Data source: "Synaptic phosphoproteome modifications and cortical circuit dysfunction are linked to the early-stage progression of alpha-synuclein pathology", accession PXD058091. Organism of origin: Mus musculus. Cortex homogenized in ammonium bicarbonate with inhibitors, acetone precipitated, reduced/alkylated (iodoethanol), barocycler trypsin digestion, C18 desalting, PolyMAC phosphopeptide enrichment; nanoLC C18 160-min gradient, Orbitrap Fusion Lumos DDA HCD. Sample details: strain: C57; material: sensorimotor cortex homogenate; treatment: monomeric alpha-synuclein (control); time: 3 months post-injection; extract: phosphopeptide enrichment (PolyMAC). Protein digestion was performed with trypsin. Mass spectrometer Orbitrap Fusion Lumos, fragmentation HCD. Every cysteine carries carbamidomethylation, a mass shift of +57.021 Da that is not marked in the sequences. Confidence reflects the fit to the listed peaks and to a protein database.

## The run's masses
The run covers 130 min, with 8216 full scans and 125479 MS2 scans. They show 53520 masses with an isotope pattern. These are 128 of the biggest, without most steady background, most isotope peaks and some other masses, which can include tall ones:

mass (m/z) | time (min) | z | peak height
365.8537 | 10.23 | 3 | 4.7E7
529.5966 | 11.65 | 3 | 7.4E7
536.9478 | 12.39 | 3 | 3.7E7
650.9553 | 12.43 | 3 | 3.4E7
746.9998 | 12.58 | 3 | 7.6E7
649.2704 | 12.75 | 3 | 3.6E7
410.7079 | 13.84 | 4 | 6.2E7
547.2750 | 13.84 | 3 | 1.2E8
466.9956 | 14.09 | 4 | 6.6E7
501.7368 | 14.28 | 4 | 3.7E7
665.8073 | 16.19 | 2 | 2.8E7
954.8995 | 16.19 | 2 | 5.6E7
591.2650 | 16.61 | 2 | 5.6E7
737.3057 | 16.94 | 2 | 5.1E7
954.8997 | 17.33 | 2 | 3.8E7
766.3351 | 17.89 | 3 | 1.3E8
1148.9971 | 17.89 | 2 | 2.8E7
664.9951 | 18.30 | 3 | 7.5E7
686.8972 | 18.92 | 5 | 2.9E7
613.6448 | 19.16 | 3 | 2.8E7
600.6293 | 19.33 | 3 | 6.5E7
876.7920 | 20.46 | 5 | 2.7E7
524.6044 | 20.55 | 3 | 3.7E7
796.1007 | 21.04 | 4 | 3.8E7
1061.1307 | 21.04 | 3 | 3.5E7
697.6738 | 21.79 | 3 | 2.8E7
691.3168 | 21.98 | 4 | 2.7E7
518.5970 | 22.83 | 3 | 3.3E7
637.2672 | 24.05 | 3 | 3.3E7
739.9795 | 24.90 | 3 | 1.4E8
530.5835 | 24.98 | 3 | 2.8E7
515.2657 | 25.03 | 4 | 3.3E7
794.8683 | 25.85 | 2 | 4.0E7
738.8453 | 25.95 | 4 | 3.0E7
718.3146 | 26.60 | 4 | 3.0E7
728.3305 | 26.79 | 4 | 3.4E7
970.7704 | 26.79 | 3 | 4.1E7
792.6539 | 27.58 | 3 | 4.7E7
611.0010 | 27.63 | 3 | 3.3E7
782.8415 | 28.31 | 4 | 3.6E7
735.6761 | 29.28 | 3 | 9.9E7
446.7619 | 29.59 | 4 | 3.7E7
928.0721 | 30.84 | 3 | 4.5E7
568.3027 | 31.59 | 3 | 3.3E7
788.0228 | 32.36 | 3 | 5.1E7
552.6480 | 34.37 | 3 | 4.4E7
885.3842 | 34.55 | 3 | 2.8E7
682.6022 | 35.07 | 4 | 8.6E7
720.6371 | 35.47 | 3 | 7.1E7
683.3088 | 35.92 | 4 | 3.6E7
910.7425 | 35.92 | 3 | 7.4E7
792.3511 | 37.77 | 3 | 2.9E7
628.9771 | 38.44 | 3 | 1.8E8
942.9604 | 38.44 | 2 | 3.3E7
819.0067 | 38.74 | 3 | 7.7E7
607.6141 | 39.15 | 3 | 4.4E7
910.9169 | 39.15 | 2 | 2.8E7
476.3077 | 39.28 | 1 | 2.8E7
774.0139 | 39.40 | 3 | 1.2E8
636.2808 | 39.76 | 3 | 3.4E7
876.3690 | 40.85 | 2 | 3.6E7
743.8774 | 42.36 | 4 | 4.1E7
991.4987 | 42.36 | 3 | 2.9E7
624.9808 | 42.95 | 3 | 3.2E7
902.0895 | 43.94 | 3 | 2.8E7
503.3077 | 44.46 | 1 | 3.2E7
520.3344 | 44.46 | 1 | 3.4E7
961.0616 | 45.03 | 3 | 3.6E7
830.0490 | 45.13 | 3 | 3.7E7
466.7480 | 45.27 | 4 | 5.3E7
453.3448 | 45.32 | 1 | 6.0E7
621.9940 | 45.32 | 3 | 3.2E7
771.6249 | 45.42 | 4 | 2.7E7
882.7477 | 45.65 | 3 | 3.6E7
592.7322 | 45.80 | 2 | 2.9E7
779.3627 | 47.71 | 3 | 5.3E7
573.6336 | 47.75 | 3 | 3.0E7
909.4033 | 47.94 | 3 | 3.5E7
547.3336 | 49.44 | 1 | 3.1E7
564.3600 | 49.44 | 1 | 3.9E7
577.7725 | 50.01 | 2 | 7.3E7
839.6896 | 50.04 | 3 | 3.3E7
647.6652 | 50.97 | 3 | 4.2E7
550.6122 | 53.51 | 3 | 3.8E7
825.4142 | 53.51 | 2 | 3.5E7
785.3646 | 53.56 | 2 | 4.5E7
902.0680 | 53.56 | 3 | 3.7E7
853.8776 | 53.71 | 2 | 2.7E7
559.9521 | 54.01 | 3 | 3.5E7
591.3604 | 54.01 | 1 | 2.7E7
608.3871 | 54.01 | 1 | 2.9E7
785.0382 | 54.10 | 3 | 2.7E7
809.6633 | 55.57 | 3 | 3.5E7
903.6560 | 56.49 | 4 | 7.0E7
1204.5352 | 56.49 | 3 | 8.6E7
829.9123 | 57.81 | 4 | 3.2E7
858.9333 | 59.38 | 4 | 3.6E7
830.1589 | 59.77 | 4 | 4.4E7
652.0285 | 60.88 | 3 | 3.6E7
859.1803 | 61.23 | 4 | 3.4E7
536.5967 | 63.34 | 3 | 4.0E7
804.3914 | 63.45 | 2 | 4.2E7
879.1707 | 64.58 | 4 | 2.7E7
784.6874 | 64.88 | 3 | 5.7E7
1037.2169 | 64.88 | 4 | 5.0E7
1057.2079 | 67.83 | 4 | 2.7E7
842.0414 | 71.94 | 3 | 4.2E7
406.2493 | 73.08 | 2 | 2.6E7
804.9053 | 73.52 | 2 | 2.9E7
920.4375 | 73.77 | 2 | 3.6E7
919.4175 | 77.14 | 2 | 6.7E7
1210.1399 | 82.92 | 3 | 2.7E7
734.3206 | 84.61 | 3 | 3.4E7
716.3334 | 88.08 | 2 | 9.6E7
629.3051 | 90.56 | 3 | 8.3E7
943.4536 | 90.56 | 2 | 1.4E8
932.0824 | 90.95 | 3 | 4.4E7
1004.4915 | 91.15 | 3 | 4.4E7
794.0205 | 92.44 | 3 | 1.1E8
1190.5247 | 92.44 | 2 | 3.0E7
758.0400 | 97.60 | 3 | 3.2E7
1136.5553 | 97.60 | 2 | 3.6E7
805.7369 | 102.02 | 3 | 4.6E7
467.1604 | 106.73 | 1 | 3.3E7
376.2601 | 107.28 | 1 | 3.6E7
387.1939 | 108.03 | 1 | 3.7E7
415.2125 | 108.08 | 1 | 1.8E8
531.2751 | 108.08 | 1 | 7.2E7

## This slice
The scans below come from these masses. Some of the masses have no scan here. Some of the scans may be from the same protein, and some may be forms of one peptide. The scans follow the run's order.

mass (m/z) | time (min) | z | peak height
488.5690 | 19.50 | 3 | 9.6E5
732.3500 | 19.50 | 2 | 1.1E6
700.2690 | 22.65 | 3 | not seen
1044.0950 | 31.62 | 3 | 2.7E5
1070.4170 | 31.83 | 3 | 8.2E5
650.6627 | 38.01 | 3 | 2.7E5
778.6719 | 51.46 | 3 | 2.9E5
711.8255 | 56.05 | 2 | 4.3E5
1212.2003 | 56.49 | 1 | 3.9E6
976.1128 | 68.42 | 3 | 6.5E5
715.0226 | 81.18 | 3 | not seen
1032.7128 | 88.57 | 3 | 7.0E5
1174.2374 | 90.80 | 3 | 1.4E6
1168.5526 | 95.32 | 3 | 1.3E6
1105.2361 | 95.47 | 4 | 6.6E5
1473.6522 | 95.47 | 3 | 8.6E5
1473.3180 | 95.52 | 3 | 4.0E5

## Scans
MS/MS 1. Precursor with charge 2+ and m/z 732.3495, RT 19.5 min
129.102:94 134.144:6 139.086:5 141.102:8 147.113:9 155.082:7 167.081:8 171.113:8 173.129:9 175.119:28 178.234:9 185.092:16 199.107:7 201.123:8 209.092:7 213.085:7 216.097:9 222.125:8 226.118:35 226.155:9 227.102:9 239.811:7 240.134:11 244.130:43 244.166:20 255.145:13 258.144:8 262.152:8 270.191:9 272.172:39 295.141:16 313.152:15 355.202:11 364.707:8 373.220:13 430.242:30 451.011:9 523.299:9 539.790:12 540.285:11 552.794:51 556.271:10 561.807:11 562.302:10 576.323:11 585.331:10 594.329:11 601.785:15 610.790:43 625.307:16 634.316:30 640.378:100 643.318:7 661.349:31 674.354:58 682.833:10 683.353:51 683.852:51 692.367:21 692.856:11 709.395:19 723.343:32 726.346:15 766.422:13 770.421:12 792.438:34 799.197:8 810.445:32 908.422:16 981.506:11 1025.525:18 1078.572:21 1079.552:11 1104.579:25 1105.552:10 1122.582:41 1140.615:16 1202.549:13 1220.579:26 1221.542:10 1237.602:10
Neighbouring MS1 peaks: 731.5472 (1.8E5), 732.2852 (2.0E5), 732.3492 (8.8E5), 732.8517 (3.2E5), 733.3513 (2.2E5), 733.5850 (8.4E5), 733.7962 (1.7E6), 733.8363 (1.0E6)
Possible identities: {"KDPSQTS[+79.9663]PLGTPR": "98%"}
Protein: Pleckstrin homology domain-containing family A member 6 (Plekha6, Q7TQG1)
Assignments: internal-PS-H2O 167.08, internal-LG 171.11, y1 175.12, internal-PS 185.09, internal-TP 199.11, internal-DP 213.09, internal-SQ 216.10, b2-H2O 226.12, b2-NH3 227.10, b2 244.13, y2-NH3 255.15, y2 272.17, internal-PSQ-H2O 295.14, internal-PSQ 313.15, y3 373.22, y4 430.24, b5 556.27, y11-H2O^2+ 601.79, y11^2+ 610.79, y6 640.38, precursor-H3PO4^2+ 683.35, precursor-H3PO4^2+ iso1 683.85, y7-H3PO4 709.40, precursor-H2O^2+ 723.34, b7-H3PO4 726.35, y8-H3PO4 810.45, y8 908.42, y11-H3PO4 1122.58, y11-H2O 1202.55, y11 1220.58

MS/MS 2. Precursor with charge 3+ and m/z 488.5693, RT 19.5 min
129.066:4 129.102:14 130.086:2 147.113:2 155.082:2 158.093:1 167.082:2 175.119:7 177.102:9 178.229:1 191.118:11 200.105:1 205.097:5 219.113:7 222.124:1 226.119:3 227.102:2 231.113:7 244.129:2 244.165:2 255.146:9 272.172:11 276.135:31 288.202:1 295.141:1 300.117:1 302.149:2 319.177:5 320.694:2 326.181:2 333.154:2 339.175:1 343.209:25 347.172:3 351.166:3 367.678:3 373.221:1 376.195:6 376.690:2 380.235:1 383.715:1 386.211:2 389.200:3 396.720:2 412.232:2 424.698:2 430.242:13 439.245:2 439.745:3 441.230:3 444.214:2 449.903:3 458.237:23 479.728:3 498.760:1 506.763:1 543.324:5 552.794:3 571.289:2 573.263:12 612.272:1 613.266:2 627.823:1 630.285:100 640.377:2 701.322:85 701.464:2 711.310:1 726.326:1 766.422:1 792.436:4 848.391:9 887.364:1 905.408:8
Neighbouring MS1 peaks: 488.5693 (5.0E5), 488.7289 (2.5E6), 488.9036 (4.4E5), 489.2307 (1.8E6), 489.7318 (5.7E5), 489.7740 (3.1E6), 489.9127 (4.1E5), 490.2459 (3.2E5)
Same neutral mass as scan 1, at another charge and at about the same time. Recurring here: that scan's b2, y1, y2, y3, y4 and y6.
Possible identities: {"KDPSQTS[+79.9663]PLGTPR": "70%", "KDPSQT[+79.9663]SPLGTPR": "15%"}
Protein: Pleckstrin homology domain-containing family A member 6 (Plekha6, Q7TQG1)
Assignments (first sequence): y1-NH3 158.09, y1 175.12, b2-H2O 226.12, b2-NH3 227.10, b2 244.13, y2-NH3 255.15, y2 272.17, y6^2+ 320.69, y3 373.22, y4-H2O 412.23, y4 430.24, y5 543.32, y6 640.38

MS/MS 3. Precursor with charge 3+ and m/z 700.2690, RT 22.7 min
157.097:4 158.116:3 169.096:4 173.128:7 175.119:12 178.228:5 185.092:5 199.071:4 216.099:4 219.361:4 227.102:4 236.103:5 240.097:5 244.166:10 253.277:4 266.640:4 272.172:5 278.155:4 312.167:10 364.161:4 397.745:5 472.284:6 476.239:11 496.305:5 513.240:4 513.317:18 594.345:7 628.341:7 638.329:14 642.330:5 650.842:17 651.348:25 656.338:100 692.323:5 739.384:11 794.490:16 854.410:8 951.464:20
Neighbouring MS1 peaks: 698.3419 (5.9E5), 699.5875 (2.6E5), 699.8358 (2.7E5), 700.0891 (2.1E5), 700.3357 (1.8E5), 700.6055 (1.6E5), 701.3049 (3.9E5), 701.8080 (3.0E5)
Possible identities: {"STS[+79.9663]PCQT[+79.9663]PEPDNEAHIR": "45%", "S[+79.9663]TSPCQT[+79.9663]PEPDNEAHIR": "15%", "S[+79.9663]TS[+79.9663]PCQTPEPDNEAHIR": "10%", "ST[+79.9663]SPCQT[+79.9663]PEPDNEAHIR": "10%"}
Protein: Ubiquitin carboxyl-terminal hydrolase 20 (Usp20, Q8C6M1), if the peptide is right
Assignments (first sequence): y1 175.12, y8^2+ 476.24, y6 739.38, y7 854.41, y8 951.46

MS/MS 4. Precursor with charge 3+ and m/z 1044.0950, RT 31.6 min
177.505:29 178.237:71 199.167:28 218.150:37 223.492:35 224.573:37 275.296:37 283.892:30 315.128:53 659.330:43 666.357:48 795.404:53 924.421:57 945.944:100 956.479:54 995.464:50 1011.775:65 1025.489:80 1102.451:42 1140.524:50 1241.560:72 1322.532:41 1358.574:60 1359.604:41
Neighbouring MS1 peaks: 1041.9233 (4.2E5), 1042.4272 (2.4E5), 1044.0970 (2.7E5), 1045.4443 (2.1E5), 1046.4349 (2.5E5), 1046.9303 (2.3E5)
Possible identities: {"GLM[+15.9949]AGGRPEGQYS[+79.9663]EDEDTDTEEYREAK isolated at M+1": "70%", "GLM[+15.9949]AGGRPEGQY[+79.9663]SEDEDTDTEEYREAK isolated at M+1": "15%"}
Protein: Chaperone Ric-8A (Ric8a, Q3TIR3)
Assignments (first sequence): y2 218.15, internal-EGQ 315.13, b7 659.33, y5 666.36, y6 795.40, y8 1025.49, y9 1140.52, y10 1241.56

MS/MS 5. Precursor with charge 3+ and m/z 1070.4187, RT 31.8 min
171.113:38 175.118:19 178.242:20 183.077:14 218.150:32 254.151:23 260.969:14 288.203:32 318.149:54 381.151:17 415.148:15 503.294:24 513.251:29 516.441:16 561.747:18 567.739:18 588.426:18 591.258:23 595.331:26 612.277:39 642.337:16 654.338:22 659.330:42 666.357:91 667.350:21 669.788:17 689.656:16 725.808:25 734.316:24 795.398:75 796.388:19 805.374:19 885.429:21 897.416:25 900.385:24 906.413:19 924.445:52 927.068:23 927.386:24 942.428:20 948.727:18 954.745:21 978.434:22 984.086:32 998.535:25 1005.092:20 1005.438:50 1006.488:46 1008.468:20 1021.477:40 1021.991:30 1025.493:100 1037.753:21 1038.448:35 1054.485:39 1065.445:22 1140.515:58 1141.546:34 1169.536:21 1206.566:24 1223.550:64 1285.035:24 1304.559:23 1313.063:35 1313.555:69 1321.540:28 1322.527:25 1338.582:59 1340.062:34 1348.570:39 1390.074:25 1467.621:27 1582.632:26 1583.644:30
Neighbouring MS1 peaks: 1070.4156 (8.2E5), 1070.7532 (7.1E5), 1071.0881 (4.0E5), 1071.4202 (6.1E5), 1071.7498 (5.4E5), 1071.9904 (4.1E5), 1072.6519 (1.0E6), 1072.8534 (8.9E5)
Possible identities: {"GLM[+15.9949]AGGRPEGQYS[+79.9663]EDEDT[+79.9663]DTEEYREAK": "75%", "GLM[+15.9949]AGGRPEGQY[+79.9663]SEDEDT[+79.9663]DTEEYREAK": "20%"}
Protein: Chaperone Ric-8A (Ric8a, Q3TIR3)
Assignments (first sequence): b2 171.11, y2 218.15, b3-CH4SO 254.15, b3 318.15, y4 503.29, y8^2+ 513.25, b7-CH4SO 595.33, y10-H3PO4^2+ 612.28, b7 659.33, y5 666.36, y11-H3PO4^2+ 669.79, y12-H3PO4^2+ 734.32, y6 795.40, b9 885.43, y7 924.45, y8-NH3 1008.47, y8 1025.49, precursor-H3PO4^3+ 1037.75, y9 1140.52, y10-H3PO4 1223.55, y10 1321.54, y11-H3PO4 1338.58, y12-H3PO4 1467.62, y13-H3PO4 1582.63, y13-H3PO4 iso1 1583.64

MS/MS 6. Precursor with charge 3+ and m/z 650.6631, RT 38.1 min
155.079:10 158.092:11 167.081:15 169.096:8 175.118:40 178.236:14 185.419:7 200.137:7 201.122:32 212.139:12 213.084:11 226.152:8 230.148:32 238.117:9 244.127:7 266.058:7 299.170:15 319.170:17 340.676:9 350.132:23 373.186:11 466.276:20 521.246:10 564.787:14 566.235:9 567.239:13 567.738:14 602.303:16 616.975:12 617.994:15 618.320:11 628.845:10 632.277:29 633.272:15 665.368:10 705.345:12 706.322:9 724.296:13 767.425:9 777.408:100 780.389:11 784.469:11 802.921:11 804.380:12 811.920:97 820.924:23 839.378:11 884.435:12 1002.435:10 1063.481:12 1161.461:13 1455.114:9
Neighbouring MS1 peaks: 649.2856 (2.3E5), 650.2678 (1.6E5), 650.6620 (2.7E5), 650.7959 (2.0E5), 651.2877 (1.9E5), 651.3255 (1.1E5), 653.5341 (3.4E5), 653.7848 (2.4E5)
Possible identities: {"TKS[+79.9663]PAEEELTPSAVVRR": "90%"}
Protein: Pleckstrin homology domain-containing family A member 6 (Plekha6, Q7TQG1)
Assignments: y1-NH3 158.09, internal-PA 169.10, y1 175.12, b2-H2O 212.14, b2 230.15, b3-H3PO4 299.17, y16^3+ 616.98, precursor-H3PO4^3+ 617.99, y11^2+ 628.85, b11^2+ 632.28, y14^2+ 777.41, y7 784.47, y15-H3PO4^2+ 811.92

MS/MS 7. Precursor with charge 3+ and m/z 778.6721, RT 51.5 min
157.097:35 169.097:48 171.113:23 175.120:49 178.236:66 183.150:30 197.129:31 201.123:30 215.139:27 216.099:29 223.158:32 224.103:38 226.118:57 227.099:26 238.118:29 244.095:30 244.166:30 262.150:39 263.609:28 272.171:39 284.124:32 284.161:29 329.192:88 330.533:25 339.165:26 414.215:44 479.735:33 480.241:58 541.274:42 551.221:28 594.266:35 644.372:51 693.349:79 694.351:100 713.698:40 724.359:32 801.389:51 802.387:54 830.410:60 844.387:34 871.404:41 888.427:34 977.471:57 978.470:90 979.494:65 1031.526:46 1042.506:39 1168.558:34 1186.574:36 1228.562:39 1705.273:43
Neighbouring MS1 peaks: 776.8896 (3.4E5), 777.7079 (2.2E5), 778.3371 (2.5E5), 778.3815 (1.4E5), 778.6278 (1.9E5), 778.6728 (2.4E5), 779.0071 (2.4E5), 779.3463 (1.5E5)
Possible identities: {"AN[+0.9840]GLPSGPET[+79.9663]ASEPGSPYPDGPR": "85%"}
Protein: Pleckstrin homology domain-containing family A member 6 (Plekha6, Q7TQG1)
Assignments: y1 175.12, a3 216.10, b3 244.10, y2 272.17, internal-GPE 284.12, y3 329.19, b4-H2O 339.17, y5 541.27, y7 801.39, y8-NH3 871.40, y8 888.43, b11-H3PO4 978.47, y10 1042.51

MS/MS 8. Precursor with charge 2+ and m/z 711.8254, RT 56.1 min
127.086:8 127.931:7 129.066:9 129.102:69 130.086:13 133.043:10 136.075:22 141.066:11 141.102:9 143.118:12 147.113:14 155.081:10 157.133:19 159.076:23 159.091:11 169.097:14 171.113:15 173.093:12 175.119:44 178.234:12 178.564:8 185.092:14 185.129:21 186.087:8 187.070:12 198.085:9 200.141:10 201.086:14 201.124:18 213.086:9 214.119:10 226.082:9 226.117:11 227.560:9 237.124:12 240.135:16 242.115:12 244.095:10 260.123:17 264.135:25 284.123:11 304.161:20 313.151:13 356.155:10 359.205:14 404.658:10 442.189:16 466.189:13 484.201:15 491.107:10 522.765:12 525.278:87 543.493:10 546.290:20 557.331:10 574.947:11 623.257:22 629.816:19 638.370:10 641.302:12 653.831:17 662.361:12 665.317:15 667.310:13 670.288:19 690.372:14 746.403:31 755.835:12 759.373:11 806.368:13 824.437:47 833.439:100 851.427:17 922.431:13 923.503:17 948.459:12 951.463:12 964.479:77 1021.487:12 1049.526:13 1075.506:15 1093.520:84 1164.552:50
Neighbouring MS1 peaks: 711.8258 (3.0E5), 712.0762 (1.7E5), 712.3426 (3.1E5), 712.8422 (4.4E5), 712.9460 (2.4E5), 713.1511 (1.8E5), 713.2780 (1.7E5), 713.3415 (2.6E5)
Possible identities: {"QDGTVWIPS[+79.9663]PSR": "90%"}
Protein: Pleckstrin homology domain-containing family A member 6 (Plekha6, Q7TQG1)
Assignments: imm. W 159.09, y1 175.12, b2-H2O 226.08, b2 244.10, y3 359.21, b5-NH3 484.20, y5-H3PO4 525.28, y5 623.26, y6-H3PO4 638.37, b6-NH3 670.29, y7-H3PO4 824.44, y7 922.43, y8-H3PO4 923.50, y8 1021.49

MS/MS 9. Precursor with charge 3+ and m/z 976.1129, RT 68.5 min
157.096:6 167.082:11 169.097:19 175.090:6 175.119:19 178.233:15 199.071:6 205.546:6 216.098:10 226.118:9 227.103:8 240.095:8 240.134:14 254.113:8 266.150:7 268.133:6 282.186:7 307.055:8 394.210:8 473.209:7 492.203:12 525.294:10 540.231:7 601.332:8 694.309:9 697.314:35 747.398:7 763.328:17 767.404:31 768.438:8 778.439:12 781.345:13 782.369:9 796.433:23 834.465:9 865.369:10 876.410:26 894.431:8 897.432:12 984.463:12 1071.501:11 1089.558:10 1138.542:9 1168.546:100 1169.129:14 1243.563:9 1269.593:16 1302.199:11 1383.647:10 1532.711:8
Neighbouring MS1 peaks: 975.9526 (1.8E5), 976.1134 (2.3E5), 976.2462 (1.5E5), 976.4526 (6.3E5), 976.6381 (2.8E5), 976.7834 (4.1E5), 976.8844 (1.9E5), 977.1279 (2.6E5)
Possible identities: {"RWS[+79.9663]LASLPSSGYGTNTPSSTVSSSSSSR": "90%"}
Protein: Microtubule-associated serine/threonine-protein kinase 3 (Mast3, Q3U214)
Assignments: y1 175.12, internal-TN 216.10, b4-H3PO4 525.29, b5 694.31, y7 697.31, b6-H2O 763.33, b6 781.35, b7-H2O 876.41, b7 894.43, y9 897.43, y10 984.46, y11 1071.50, y12 1168.55, y13 1269.59, y14 1383.65

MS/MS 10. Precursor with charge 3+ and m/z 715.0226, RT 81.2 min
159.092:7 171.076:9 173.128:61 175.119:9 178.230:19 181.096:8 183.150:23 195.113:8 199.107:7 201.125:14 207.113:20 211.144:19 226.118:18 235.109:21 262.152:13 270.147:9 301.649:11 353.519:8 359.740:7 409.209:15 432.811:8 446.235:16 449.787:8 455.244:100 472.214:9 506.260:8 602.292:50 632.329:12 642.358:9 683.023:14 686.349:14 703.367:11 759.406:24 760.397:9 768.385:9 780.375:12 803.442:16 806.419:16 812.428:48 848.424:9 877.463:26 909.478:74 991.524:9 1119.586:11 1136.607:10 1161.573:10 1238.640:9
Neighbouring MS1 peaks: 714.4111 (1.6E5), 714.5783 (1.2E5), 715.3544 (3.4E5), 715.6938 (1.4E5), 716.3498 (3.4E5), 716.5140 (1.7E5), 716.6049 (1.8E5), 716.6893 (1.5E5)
Possible identities: {"AYVPLES[+79.9663]PPTVPPLPNESR": "70%", "AYVPLESPPT[+79.9663]VPPLPNESR": "15%"}
Protein: Pleckstrin homology domain-containing family A member 6 (Plekha6, Q7TQG1)
Assignments (first sequence): internal-TV-CO 173.13, y1 175.12, internal-PT-H2O 181.10, internal-PL-CO 183.15, internal-PP 195.11, internal-PT 199.11, internal-TV 201.13, a2 207.11, internal-PL 211.14, b2 235.11, y2 262.15, y5^2+ 301.65, y8-H2O^2+ 446.24, y8^2+ 455.24, y5 602.29, y7 812.43, y8 909.48, y9-NH3 991.52, b11-H3PO4 1136.61

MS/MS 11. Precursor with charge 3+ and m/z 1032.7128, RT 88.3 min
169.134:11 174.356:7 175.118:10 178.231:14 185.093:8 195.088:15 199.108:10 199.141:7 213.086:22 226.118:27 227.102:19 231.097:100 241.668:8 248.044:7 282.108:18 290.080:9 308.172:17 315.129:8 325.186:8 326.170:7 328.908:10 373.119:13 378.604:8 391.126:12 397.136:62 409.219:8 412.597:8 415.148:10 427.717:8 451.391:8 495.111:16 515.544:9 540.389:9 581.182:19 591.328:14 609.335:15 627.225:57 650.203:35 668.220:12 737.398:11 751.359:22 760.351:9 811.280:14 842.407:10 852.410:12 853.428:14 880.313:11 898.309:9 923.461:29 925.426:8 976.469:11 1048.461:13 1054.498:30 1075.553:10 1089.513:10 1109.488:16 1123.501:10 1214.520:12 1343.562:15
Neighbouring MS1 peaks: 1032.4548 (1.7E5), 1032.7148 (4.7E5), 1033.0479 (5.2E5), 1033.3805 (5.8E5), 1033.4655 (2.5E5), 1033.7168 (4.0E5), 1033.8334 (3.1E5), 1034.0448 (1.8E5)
Possible identities: {"GHLTSLQDAMCETMEGQLS[+79.9663]SDPDS[+79.9663]DPD": "55%", "GHLTSLQDAMCETMEGQLSS[+79.9663]DPDS[+79.9663]DPD": "30%", "GHLTSLQDAMCET[+79.9663]MEGQLSSDPDS[+79.9663]DPD": "10%"}
Protein: Chaperone Ric-8A (Ric8a, Q3TIR3)
Assignments (first sequence): b2 195.09, y2-H2O 213.09, y2 231.10, internal-CE 290.08, b3 308.17, internal-QDA 315.13, internal-CET-H2O 373.12, internal-CET 391.13, b4 409.22, y4-H3PO4 415.15, y4-H2O 495.11, b6-H2O 591.33, b6 609.34, y6-H3PO4 627.23, b7 737.40, b8 852.41, b9 923.46, b10 1054.50, b11 1214.52, b12 1343.56

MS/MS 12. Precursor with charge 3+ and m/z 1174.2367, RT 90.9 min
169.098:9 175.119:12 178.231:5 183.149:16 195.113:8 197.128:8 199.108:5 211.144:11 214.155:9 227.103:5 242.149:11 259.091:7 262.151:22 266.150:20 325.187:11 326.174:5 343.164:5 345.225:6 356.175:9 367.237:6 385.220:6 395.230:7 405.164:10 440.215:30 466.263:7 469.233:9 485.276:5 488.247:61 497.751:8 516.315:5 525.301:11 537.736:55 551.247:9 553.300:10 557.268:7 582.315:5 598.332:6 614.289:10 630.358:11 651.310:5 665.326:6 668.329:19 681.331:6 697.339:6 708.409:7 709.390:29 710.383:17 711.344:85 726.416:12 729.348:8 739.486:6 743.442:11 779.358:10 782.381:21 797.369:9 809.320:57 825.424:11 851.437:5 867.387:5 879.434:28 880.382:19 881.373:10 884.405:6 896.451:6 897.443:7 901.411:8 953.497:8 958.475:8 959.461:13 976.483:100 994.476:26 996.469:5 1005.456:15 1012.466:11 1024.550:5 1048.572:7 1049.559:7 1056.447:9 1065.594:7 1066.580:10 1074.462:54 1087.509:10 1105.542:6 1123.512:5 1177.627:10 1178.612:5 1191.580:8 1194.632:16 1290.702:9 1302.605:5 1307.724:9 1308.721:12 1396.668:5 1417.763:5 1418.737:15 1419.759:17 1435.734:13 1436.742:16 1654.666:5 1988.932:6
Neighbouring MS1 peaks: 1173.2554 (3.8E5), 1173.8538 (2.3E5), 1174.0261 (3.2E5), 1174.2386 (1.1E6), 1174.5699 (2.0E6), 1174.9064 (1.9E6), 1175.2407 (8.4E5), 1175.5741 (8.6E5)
Possible identities: {"QLGLAKDPLEEIQPLNDLDESQPPAPGS[+79.9663]PESR": "99%"}
Protein: Microtubule-associated serine/threonine-protein kinase 3 (Mast3, Q3U214)
Assignments: internal-PA 169.10, y1 175.12, internal-PL-CO 183.15, internal-PP 195.11, internal-PE-CO 199.11, internal-PL 211.14, a2 214.16, internal-PE 227.10, b2 242.15, internal-EE 259.09, y2 262.15, internal-PPA 266.15, internal-PLN 325.19, internal-DPL 326.17, internal-LND 343.16, y7-H3PO4^2+ 356.18, b4-NH3 395.23, y7^2+ 405.16, y9-H3PO4^2+ 440.22, b5-NH3 466.26, internal-PLEE 469.23, y4 488.25, y10^2+ 537.74, internal-PLNDL 553.30, y5-H3PO4 557.27, internal-PLEEI 582.32, y6-H3PO4 614.29, internal-PLNDLD 668.33, b7-H2O 708.41, b7-NH3 709.39, y7-H3PO4 711.34, b7 726.42, y8-H3PO4 782.38, y7 809.32, y9-H3PO4 879.43, y16^2+ 881.37, y10-H3PO4 976.48, y19-H3PO4^2+ 994.48, b10-NH3 1048.57, y10-H2O 1056.45, b10 1065.59, y10 1074.46, y12-H3PO4 1191.58, b11 1194.63, b12-NH3 1290.70, b12 1307.72, b12 iso1 1308.72, b13-H2O 1417.76

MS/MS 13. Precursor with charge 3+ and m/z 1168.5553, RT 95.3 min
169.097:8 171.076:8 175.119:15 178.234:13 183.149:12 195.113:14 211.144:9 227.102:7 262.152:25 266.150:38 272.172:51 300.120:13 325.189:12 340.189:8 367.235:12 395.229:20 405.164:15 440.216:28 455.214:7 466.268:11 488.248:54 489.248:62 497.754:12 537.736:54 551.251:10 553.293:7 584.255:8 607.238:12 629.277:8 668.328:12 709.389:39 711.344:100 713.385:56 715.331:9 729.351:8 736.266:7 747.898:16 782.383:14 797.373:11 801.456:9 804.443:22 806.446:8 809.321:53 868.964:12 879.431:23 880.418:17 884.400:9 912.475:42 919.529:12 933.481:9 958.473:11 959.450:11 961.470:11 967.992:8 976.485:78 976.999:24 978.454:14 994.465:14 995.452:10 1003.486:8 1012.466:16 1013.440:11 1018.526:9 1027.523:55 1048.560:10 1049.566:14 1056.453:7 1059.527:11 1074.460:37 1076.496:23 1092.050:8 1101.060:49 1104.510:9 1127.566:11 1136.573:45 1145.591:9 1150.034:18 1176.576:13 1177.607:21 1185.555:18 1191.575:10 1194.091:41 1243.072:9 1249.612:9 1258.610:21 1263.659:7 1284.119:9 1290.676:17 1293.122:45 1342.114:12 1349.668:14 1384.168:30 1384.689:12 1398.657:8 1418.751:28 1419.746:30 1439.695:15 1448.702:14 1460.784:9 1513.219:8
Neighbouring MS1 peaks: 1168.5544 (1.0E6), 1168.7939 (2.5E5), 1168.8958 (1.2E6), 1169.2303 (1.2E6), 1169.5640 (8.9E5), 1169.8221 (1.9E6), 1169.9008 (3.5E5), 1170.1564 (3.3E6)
Compared with scan 12, the neutral mass is about 17.04 Da lighter. The peaks in common include that scan's y1, y2, y4, y7, y7^2+, y10 and y10^2+. Shifted by that mass: scan 12's b7 to 709.39, b10 to 1048.56, b11 to 1177.61.
Possible identities: {"[-17.0265]-QLGLAKDPLEEIQPLNDLDESQPPAPGS[+79.9663]PESR": "99%"}
Protein: Microtubule-associated serine/threonine-protein kinase 3 (Mast3, Q3U214)
Assignments: y1 175.12, y2 262.15, internal-PPA 266.15, internal-PLN 325.19, internal-PLE 340.19, a4 367.24, b4 395.23, y7^2+ 405.16, y9-H3PO4^2+ 440.22, internal-DPLE 455.21, b5 466.27, y4 488.25, y10^2+ 537.74, internal-PLNDLD 668.33, b7 709.39, y7-H3PO4 711.34, y8-H3PO4 782.38, b8 806.45, y7 809.32, y9-H3PO4 879.43, b9 919.53, y10-H3PO4 976.49, y19-H3PO4^2+ 994.47, b10 1048.56, y10-H2O 1056.45, y10 1074.46, b11 1177.61, y12-H3PO4 1191.58, b13 1418.75, b13 iso1 1419.75

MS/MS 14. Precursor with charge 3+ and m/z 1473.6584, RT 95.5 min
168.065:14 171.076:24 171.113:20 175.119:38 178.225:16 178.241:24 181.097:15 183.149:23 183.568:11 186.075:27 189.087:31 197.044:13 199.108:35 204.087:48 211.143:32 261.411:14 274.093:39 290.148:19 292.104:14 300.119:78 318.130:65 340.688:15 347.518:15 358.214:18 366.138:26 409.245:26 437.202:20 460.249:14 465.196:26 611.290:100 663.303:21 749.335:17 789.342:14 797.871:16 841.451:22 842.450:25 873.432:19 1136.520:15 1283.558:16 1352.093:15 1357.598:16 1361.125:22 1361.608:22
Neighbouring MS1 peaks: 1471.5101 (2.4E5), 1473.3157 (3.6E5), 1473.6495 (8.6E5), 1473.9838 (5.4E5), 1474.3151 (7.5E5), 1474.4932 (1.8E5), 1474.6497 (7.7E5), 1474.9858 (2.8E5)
Possible identities: {"TSEFPTPLFSGPLEPVACGSVISEGS[+79.9663]PLTEQEESS[+79.9663]PSHDR isolated at M+1": "15%", "TSEFPTPLFS[+79.9663]GPLEPVACGSVISEGSPLTEQEESS[+79.9663]PSHDR isolated at M+1": "10%", "TSEFPTPLFSGPLEPVACGSVIS[+79.9663]EGSPLTEQEESS[+79.9663]PSHDR isolated at M+1": "5%", "TSEFPTPLFSGPLEPVACGS[+79.9663]VISEGSPLTEQEESS[+79.9663]PSHDR isolated at M+1": "5%"}
Protein: SRSF protein kinase 2 (Srpk2, O54781), if the peptide is right
Assignments (first sequence): b2-H2O 171.08, y1 175.12, b2 189.09, y2 290.15, b3-H2O 300.12, b3 318.13, internal-PLF 358.21, internal-PTPL 409.25, a4 437.20, b4 465.20, y5 611.29, b6 663.30, b8 873.43

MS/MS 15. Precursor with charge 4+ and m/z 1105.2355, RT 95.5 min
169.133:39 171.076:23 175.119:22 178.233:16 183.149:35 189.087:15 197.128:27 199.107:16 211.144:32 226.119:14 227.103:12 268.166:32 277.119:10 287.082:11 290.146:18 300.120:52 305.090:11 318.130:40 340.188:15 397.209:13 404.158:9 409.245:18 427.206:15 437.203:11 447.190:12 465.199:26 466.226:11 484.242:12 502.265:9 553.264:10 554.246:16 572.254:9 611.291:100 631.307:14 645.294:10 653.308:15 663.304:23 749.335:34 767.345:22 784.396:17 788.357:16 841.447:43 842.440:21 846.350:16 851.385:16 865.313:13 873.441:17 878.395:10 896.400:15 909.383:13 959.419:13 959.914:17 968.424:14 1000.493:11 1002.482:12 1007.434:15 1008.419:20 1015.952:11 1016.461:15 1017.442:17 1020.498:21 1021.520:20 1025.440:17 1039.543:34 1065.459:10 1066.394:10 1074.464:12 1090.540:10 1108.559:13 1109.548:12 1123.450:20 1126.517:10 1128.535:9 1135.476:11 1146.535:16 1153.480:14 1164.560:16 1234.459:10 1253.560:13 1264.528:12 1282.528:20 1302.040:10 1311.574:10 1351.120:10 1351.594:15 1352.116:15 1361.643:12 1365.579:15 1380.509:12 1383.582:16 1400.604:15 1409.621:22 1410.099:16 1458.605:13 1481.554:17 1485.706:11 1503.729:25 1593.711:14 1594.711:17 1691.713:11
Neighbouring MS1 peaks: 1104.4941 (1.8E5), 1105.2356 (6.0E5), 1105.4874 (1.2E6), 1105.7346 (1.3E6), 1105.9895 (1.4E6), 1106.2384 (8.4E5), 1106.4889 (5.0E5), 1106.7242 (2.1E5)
Possible identities: {"TSEFPTPLFSGPLEPVACGSVISEGS[+79.9663]PLTEQEESS[+79.9663]PSHDR": "70%", "TSEFPTPLFSGPLEPVACGSVISEGS[+79.9663]PLTEQEES[+79.9663]SPSHDR": "15%", "TSEFPTPLFSGPLEPVACGSVIS[+79.9663]EGSPLTEQEESS[+79.9663]PSHDR": "10%"}
Protein: SRSF protein kinase 2 (Srpk2, O54781)
Assignments (first sequence): b2-H2O 171.08, y1 175.12, b2 189.09, internal-GPL 268.17, internal-CGS-H2O 287.08, y2 290.15, b3-H2O 300.12, internal-CGS 305.09, b3 318.13, internal-PLE 340.19, internal-GPLE 397.21, internal-CGSV 404.16, internal-PTPL 409.25, y3 427.21, a4 437.20, b4-H2O 447.19, b4 465.20, internal-PLFSG 502.27, internal-PVACGS 572.25, y5 611.29, b6-H2O 645.29, b6 663.30, y7-H3PO4 767.35, y14^2+ 846.35, y7 865.31, b8 873.44, b9 1020.50, y18^2+ 1066.39, y10-H3PO4 1153.48, b11 1164.56, y11-H3PO4 1282.53, y11 1380.51, y12-H3PO4 1383.58, y12 1481.55, b14 1503.73, y14-H3PO4 1593.71, y14-H3PO4 iso1 1594.71

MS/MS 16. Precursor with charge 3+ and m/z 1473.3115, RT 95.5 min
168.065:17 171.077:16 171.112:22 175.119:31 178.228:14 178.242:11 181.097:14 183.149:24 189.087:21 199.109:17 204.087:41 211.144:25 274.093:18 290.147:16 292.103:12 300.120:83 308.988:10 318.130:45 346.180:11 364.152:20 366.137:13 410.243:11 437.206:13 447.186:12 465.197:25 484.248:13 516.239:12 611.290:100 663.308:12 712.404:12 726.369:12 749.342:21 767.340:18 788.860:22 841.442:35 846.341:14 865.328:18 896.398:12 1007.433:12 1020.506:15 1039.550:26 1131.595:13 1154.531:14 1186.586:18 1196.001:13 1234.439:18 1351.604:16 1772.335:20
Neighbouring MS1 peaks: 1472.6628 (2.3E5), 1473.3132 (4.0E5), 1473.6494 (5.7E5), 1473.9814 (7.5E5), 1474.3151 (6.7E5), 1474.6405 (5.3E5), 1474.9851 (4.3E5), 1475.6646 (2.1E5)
Possible identities: {"TSEFPTPLFSGPLEPVACGSVISEGS[+79.9663]PLTEQEESS[+79.9663]PSHDR": "30%", "TSEFPTPLFS[+79.9663]GPLEPVACGSVISEGSPLTEQEESS[+79.9663]PSHDR": "15%", "TSEFPTPLFSGPLEPVACGSVIS[+79.9663]EGSPLTEQEESS[+79.9663]PSHDR": "15%", "TSEFPTPLFSGPLEPVACGS[+79.9663]VISEGSPLTEQEESS[+79.9663]PSHDR": "15%"}
Protein: SRSF protein kinase 2 (Srpk2, O54781), if the peptide is right
Assignments (first sequence): b2-H2O 171.08, internal-VA 171.11, y1 175.12, internal-PT-H2O 181.10, internal-PL-CO 183.15, b2 189.09, internal-PT 199.11, internal-PL 211.14, y2 290.15, b3-H2O 300.12, b3 318.13, internal-SEF 364.15, a4 437.21, b4-H2O 447.19, b4 465.20, y5 611.29, b6 663.31, y7-H3PO4 767.34, y14^2+ 846.34, y7 865.33, y8-H3PO4 896.40, b9 1020.51, y10-NH3 1234.44

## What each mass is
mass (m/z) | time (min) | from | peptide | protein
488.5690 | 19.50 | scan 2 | KDPSQTS[+79.9663]PLGTPR (site uncertain) | Plekha6
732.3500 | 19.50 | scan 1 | KDPSQTS[+79.9663]PLGTPR | Plekha6
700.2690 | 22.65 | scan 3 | STS[+79.9663]PCQT[+79.9663]PEPDNEAHIR (only a guess) | Usp20, if the peptide is right
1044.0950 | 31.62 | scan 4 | GLM[+15.9949]AGGRPEGQYS[+79.9663]EDEDTDTEEYREAK isolated at M+1 (site uncertain) | Ric8a
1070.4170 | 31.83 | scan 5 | GLM[+15.9949]AGGRPEGQYS[+79.9663]EDEDT[+79.9663]DTEEYREAK (site uncertain) | Ric8a
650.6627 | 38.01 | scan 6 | TKS[+79.9663]PAEEELTPSAVVRR | Plekha6
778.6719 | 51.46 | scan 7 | AN[+0.9840]GLPSGPET[+79.9663]ASEPGSPYPDGPR | Plekha6
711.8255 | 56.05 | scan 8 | QDGTVWIPS[+79.9663]PSR | Plekha6
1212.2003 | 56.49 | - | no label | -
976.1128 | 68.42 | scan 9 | RWS[+79.9663]LASLPSSGYGTNTPSSTVSSSSSSR | Mast3
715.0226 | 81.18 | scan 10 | AYVPLES[+79.9663]PPTVPPLPNESR (site uncertain) | Plekha6
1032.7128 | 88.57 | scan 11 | GHLTSLQDAMCETMEGQLS[+79.9663]SDPDS[+79.9663]DPD (site uncertain) | Ric8a
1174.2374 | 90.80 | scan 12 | QLGLAKDPLEEIQPLNDLDESQPPAPGS[+79.9663]PESR | Mast3
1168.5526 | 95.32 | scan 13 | [-17.0265]-QLGLAKDPLEEIQPLNDLDESQPPAPGS[+79.9663]PESR | Mast3
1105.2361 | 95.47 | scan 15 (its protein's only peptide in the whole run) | TSEFPTPLFSGPLEPVACGSVISEGS[+79.9663]PLTEQEESS[+79.9663]PSHDR (site uncertain) | Srpk2 (rests on one peptide)
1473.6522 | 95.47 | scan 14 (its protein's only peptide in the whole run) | TSEFPTPLFSGPLEPVACGSVISEGS[+79.9663]PLTEQEESS[+79.9663]PSHDR isolated at M+1 (only a guess) | Srpk2, if the peptide is right (rests on one peptide)
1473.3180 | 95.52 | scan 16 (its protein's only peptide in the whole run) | TSEFPTPLFSGPLEPVACGSVISEGS[+79.9663]PLTEQEESS[+79.9663]PSHDR (only a guess) | Srpk2, if the peptide is right (rests on one peptide)

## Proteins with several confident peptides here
- Scans 1, 2, 6, 7, 8 and 10: 5 peptides of Pleckstrin homology domain-containing family A member 6 (Plekha6, Q7TQG1). These scans cover residues 236-258, 418-429, 810-828, 858-870 and 899-915 of its 1173 residues.
- Scans 4, 5 and 11: 2 peptides of Chaperone Ric-8A (Ric8a, Q3TIR3). These scans cover residues 423-449 and 504-530 of its 530 residues.
- Scans 9, 12 and 13: 2 peptides of Microtubule-associated serine/threonine-protein kinase 3 (Mast3, Q3U214). These scans cover residues 105-132 and 343-374 of its 1321 residues.